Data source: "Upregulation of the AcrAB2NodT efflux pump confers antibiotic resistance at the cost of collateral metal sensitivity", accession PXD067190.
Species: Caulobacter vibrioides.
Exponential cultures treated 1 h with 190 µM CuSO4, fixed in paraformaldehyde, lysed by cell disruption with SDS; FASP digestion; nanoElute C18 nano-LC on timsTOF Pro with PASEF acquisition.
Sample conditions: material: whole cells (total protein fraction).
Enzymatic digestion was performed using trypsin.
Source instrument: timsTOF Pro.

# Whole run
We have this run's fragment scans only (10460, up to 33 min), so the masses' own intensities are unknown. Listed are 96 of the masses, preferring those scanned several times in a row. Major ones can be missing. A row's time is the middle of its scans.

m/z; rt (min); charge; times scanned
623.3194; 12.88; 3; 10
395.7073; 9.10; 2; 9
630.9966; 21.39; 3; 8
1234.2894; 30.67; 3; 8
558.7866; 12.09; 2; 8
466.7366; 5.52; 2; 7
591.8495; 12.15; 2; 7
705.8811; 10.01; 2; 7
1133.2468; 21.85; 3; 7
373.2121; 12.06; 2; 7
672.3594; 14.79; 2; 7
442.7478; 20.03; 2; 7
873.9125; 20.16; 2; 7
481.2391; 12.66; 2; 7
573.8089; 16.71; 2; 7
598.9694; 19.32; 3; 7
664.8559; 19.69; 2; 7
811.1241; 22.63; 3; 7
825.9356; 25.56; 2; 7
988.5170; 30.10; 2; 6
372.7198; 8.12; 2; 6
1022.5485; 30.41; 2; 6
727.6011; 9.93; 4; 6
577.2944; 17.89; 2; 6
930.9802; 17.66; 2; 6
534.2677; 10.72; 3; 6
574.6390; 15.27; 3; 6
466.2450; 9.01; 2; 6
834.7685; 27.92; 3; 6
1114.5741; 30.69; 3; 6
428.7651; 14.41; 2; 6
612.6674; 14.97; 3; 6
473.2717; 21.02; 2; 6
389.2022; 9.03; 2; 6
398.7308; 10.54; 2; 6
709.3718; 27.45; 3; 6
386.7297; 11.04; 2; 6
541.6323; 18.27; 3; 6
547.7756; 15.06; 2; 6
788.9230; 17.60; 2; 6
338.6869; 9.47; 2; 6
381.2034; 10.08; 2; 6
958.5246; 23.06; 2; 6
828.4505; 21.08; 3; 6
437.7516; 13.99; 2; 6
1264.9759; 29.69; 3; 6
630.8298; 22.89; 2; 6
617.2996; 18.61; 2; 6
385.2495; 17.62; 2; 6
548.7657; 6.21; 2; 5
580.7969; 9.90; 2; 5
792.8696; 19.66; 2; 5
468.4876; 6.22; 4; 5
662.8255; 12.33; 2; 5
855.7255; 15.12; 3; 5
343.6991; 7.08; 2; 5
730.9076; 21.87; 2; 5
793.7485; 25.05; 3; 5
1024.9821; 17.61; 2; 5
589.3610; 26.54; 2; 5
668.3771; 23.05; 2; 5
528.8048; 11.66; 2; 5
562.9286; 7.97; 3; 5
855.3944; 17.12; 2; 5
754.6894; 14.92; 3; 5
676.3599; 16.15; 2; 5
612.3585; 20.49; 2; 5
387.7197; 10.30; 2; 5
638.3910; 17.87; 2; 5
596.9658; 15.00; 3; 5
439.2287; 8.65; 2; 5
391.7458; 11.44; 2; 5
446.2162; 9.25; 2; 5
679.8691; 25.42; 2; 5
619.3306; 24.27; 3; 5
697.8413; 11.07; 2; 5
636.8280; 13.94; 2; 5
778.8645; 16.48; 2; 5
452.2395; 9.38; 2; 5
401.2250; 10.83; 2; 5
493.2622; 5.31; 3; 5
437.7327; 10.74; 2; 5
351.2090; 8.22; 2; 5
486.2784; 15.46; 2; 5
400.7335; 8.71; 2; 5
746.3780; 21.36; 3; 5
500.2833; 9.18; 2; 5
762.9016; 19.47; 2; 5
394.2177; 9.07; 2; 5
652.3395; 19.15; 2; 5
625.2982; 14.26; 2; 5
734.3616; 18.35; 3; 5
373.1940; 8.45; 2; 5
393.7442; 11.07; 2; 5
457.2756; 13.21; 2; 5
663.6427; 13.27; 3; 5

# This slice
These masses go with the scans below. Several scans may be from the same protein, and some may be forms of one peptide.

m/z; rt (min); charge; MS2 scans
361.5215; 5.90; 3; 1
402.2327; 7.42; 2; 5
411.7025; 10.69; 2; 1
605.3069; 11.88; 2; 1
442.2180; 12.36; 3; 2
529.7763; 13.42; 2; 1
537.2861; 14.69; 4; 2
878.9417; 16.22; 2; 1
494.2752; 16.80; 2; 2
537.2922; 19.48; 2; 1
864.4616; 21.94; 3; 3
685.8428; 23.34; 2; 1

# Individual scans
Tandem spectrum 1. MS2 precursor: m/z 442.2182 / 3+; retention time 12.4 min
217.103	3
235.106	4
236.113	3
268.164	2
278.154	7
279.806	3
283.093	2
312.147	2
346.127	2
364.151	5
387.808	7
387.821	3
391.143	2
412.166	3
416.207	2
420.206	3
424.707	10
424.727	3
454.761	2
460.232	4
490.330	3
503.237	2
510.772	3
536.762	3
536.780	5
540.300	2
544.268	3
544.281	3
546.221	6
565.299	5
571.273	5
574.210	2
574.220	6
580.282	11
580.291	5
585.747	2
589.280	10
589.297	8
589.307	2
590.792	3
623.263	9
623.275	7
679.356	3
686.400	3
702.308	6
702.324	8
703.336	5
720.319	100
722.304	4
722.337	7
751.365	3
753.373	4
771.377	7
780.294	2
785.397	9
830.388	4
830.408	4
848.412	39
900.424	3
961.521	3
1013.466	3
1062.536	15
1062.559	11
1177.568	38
Marked peaks:
235.11	a2
278.15	y2
346.13	SEE internal
364.15	b3
416.21	y7-NH3^2
424.71	y7^2
574.22	PSEEM internal
580.29	y10-H2O^2
589.30	y10^2
623.28	y5
702.31	y6-H2O
720.32	y6
830.41	y7-H2O
848.41	y7
961.52	y8
1062.56	y9
1177.57	y10
Best match: FDTIKPSEEMK
ID confidence: 99%
From: TonB-dependent receptor (CC_1970, Q9A6W2)

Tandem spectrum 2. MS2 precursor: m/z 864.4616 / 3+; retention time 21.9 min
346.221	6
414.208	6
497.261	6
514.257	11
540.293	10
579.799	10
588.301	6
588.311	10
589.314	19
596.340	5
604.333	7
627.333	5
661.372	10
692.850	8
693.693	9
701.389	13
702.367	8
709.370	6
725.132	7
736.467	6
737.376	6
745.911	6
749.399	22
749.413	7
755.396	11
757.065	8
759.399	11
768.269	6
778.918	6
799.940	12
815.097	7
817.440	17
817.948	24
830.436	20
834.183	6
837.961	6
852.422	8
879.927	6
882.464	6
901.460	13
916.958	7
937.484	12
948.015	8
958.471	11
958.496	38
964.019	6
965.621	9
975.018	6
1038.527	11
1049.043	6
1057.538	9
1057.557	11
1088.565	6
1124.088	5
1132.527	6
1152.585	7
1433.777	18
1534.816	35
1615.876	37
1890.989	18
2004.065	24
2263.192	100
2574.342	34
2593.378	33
Marked peaks:
514.26	y5-NH3
579.80	y12^2
588.31	y6
596.34	b12^2
701.39	y7
759.40	b15-NH3^2
817.44	b16^2
817.95	b16^2 iso1
830.44	y8
901.46	y9
937.48	b19-NH3^2
958.50	y10
1057.56	y11
1124.09	b23^2
1433.78	b14
1534.82	b15
1615.88	b16-H2O
1890.99	b19
2004.07	b20
2263.19	y22
Best match: SGALPAPLKVEQQNTVGAELGADAVR
ID confidence: 90%
From: Protein translocase subunit SecD (secD, Q9A6U2)

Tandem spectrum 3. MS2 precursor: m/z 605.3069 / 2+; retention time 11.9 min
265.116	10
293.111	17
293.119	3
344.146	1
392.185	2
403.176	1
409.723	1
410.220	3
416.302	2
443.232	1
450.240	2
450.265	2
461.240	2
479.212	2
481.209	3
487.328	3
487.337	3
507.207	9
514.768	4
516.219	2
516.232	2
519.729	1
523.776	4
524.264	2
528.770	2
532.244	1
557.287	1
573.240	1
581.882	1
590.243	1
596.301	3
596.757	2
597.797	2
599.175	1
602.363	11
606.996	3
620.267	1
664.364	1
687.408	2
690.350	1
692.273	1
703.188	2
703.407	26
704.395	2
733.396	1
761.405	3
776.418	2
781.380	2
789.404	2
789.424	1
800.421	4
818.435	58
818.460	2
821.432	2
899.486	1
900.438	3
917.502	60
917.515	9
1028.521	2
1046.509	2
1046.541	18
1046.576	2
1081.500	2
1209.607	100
Marked peaks:
265.12	a2
293.11	b2
344.15	EVD internal
392.19	b3
409.72	y7^2
416.30	y3
479.21	a4
487.34	y4
507.21	b4
514.77	y9-H2O^2
523.78	y9^2
590.24	b5-H2O
596.30	precursor-H2O^2
602.36	y5
703.41	y6
800.42	y7-H2O
818.44	y7
899.49	y8-H2O
917.50	y8
1028.52	y9-H2O
1046.54	y9
1209.61	precursor
Best match: YEVDTDALRK
ID confidence: 99%
From: Protein translocase subunit SecD (secD, Q9A6U2)

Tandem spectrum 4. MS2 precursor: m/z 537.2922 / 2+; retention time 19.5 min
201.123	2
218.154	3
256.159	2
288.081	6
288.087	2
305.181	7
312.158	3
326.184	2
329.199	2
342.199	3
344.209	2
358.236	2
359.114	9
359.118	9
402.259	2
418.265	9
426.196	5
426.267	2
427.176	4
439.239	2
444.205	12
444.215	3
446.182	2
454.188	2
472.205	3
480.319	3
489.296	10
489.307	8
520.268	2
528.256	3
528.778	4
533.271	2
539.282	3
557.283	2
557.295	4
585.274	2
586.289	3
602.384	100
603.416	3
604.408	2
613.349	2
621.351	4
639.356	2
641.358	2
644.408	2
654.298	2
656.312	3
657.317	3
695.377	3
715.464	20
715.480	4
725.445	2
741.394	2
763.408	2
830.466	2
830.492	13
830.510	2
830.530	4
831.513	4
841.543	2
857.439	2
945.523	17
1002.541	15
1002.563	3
Marked peaks:
201.12	y2-NH3
218.15	y2
288.08	GDD internal
305.18	y3
342.20	DIL internal
358.24	y7^2
359.12	b4
418.27	y4
444.21	a5
454.19	b5-H2O
472.21	b5
489.31	y5
528.78	precursor-NH3^2
602.38	y6
656.31	b7
715.46	y7
830.49	y8
945.52	y9
1002.54	y10
Best match: AGDDILALSAK
ID confidence: 99%
From: TonB-dependent receptor (CC_1970, Q9A6W2)

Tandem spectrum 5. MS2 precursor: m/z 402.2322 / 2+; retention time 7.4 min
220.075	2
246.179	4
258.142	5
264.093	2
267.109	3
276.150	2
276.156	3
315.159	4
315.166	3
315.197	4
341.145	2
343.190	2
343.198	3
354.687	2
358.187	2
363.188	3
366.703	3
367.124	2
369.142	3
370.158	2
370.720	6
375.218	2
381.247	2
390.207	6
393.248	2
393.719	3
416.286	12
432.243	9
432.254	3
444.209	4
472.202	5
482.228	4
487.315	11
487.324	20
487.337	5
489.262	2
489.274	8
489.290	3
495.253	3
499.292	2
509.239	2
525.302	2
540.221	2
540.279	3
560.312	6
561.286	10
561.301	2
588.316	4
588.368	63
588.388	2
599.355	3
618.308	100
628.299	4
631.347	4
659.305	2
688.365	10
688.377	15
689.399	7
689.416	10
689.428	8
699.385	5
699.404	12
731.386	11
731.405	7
Marked peaks:
246.18	y2
343.20	TAGI internal
393.72	precursor-NH3^2
416.29	y4
487.32	y5
540.28	b6-H2O
588.37	y6
689.42	y7
Best match: NTTAGIVK
ID confidence: 99%
From: TonB-dependent receptor (CC_1970, Q9A6W2)

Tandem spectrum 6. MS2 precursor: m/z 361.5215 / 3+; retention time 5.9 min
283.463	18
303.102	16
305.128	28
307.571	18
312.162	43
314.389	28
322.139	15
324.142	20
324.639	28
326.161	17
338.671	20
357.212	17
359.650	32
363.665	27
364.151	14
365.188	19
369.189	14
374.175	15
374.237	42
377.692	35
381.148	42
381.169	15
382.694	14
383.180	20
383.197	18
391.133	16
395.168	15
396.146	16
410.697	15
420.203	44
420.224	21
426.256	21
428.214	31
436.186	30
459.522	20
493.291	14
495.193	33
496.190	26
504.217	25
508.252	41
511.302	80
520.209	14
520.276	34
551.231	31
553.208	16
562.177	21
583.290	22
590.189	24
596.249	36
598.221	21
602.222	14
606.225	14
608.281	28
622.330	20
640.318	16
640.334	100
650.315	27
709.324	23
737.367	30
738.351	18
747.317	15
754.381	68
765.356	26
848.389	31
Marked peaks:
312.16	y5-NH3^2
357.21	y3-NH3
365.19	HNI internal
374.24	y3
377.69	y6^2
381.15	NEH internal
428.21	y7^2
495.19	NEHN internal
511.30	y4
622.33	y5-H2O
640.33	y5
709.32	b6
737.37	y6-NH3
754.38	y6
Best match: NITNEHNIK
ID confidence: 99%
From: TonB-dependent receptor (CC_1970, Q9A6W2)

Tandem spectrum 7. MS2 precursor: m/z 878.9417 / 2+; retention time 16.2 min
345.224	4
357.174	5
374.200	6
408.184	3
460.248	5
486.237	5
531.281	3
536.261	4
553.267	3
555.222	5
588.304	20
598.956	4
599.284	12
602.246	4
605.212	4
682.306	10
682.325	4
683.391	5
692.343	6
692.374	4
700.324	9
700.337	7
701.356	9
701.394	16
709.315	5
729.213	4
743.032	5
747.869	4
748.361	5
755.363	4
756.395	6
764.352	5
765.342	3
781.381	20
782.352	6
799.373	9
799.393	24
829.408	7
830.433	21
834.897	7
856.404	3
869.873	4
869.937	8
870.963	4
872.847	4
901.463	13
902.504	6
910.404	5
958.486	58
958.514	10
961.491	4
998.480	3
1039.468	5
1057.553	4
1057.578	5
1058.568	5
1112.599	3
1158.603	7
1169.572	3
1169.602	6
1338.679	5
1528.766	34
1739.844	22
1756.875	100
Compared with scan 2, the neutral mass is about 834.49 Da lighter. Recurring here: scan 2's y6, y7, y8, y9, y10 and y11. Shifted by that mass: that scan's b14 to 599.28 (b5 here), b15 to 700.32 (b6 here), b20 to 1169.57 (b11 here).
Marked peaks:
345.22	y3
357.17	b3
460.25	y4
531.28	y5
588.30	y6
599.28	b5
682.31	b6-H2O
683.39	y7-H2O
692.34	y14-NH3^2
700.32	b6
701.39	y7
781.38	b7-H2O
782.35	b7-NH3
799.39	b7
829.41	y16^2
830.43	y8
856.40	b8
869.94	precursor-H2O^2
901.46	y9
910.40	b9-NH3
958.49	y10
1039.47	b10-NH3
1057.55	y11
1158.60	y12
1169.57	b11
1528.77	y15
1756.88	precursor
Best match: VEQQNTVGAELGADAVR
ID confidence: 99%
From: Protein translocase subunit SecD (secD, Q9A6U2)

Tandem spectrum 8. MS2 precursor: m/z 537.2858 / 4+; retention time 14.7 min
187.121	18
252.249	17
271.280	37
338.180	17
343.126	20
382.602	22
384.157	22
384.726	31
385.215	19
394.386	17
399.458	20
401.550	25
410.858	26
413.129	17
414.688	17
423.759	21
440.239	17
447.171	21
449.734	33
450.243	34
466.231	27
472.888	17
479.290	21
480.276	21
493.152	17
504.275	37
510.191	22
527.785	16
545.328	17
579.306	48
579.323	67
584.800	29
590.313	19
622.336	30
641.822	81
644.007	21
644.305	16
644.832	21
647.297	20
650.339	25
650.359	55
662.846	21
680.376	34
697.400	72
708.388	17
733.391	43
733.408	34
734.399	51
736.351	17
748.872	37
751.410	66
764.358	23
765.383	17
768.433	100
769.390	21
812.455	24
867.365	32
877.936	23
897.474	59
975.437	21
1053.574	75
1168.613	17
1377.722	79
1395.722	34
Marked peaks:
338.18	b3
384.73	y7^2
440.24	y8-H2O^2
579.32	b6
584.80	y11^2
641.82	y12^2
650.36	b7
680.38	y6-NH3
697.40	y6
733.39	b8-H2O
751.41	b8
765.38	b16-NH3^2
768.43	y7
897.47	y8
1053.57	y10
1377.72	y13-H2O
1395.72	y13
Best match: TVHGALATLNDGVEAPRPAEK
ID confidence: 99%
From: Transcriptional regulator (CC_1356, Q9A8J7)

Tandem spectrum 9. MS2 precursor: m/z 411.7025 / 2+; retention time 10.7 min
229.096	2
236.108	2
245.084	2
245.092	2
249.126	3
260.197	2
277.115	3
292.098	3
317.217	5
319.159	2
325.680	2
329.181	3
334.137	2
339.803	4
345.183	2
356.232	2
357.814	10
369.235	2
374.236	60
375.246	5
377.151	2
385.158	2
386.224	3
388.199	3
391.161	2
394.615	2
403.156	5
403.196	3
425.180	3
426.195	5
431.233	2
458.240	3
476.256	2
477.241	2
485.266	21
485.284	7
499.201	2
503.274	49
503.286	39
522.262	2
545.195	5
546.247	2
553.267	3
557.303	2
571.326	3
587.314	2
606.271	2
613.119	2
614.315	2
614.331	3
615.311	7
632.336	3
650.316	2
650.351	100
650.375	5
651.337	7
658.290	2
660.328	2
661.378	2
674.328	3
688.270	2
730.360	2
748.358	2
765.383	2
Marked peaks:
260.20	y2
317.22	y3
325.68	y6^2
334.14	FEG internal
356.23	y4-H2O
374.24	y4
391.16	FEGG internal
403.20	precursor-NH3^2
485.27	y5-H2O
503.29	y5
545.20	b6-H2O
632.34	y6-H2O
650.35	y6
658.29	b7-H2O
748.36	y7-NH3
765.38	y7
Best match: GDFEGGLK
ID confidence: 99%
From: TonB-dependent receptor (CC_1970, Q9A6W2)

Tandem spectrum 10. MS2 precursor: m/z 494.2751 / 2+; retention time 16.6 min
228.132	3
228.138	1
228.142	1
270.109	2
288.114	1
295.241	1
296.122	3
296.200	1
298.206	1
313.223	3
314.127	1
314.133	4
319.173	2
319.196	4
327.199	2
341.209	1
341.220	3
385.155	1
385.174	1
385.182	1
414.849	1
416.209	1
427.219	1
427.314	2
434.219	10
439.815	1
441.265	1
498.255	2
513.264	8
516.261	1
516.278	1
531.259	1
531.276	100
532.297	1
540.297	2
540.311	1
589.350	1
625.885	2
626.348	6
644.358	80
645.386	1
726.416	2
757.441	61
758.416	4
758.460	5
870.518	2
Marked peaks: -
Best match: none found
Seems to contain ions of: GGIIIPDTAK (2+, m/z 492.79): y3 319.20, b4 341.22, y5 531.28, y6 644.36, y7 757.44

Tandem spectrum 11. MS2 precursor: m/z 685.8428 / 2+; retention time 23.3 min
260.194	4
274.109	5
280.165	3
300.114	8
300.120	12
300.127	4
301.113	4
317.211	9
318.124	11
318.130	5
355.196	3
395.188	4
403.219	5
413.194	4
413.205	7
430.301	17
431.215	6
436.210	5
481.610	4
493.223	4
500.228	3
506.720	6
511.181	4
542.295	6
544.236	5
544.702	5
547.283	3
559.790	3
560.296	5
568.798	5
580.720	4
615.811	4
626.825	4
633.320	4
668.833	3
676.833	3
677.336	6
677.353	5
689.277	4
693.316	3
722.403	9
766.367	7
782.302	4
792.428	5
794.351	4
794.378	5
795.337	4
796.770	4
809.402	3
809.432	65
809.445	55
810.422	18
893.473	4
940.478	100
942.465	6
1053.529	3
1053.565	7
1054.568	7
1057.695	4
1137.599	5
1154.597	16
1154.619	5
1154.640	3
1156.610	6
Marked peaks:
260.19	y2
300.12	b3-H2O
318.13	b3
403.22	a4
413.21	b4-H2O
430.30	y4
431.22	b4
544.24	b5-H2O
568.80	y10-H2O^2
633.32	y11-H2O^2
676.83	precursor-H2O^2
677.34	precursor-NH3^2
722.40	y6
792.43	y7-NH3
794.35	b7-H2O
809.45	y7
940.48	y8
1053.57	y9
1054.57	y9 iso1
1137.60	y10-NH3
1154.62	y10
Best match: SETIMSYELGLK
ID confidence: 99%
From: TonB-dependent receptor (CC_1970, Q9A6W2)

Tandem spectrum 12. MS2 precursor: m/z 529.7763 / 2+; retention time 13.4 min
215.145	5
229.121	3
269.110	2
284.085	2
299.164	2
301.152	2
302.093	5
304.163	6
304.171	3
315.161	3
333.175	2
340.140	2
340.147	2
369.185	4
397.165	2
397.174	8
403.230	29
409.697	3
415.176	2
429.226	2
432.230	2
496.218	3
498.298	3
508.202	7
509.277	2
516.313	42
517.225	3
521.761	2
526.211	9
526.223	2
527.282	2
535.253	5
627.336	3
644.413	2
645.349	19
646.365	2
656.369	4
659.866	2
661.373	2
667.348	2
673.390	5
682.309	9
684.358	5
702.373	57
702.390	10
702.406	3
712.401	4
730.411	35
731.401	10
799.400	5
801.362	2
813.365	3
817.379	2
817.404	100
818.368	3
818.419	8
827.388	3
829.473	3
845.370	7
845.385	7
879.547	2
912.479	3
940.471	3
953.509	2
Marked peaks:
315.16	y3-H2O
333.18	y3
496.22	b7-H2O
656.37	y7-NH3
673.39	y7
712.40	y8-H2O
730.41	y8
829.47	y9
Best match: DGGVGGALVEGK
ID confidence: 70%
Lower-ranked matches: none of these (30%)
From: TonB-dependent receptor (CC_1970, Q9A6W2), if the peptide is right

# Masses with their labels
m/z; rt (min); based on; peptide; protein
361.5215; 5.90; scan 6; NITNEHNIK; TonB-dependent receptor (Q9A6W2)
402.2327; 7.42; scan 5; NTTAGIVK; TonB-dependent receptor (Q9A6W2)
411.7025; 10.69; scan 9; GDFEGGLK; TonB-dependent receptor (Q9A6W2)
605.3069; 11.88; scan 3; YEVDTDALRK; secD
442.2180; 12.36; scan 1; FDTIKPSEEMK; TonB-dependent receptor (Q9A6W2)
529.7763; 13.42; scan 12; DGGVGGALVEGK (uncertain); TonB-dependent receptor (Q9A6W2), if the peptide is right
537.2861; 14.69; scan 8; TVHGALATLNDGVEAPRPAEK; Transcriptional regulator (Q9A8J7)
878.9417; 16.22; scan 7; VEQQNTVGAELGADAVR; secD
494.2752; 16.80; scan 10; no label; -
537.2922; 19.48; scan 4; AGDDILALSAK; TonB-dependent receptor (Q9A6W2)
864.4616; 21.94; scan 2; SGALPAPLKVEQQNTVGAELGADAVR; secD
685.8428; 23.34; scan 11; SETIMSYELGLK; TonB-dependent receptor (Q9A6W2)

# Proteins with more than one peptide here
- Scans 1, 4, 5, 6, 9 and 11: 6 peptides of TonB-dependent receptor (CC_1970, Q9A6W2). These scans cover residues 128-138, 212-230, 558-569, 722-729 and 747-755 of its 781 residues. Scan 12 may belong here too.
- Scans 2, 3 and 7: 3 peptides of Protein translocase subunit SecD (secD, Q9A6U2). These scans cover residues 59-68 and 343-368 of its 532 residues.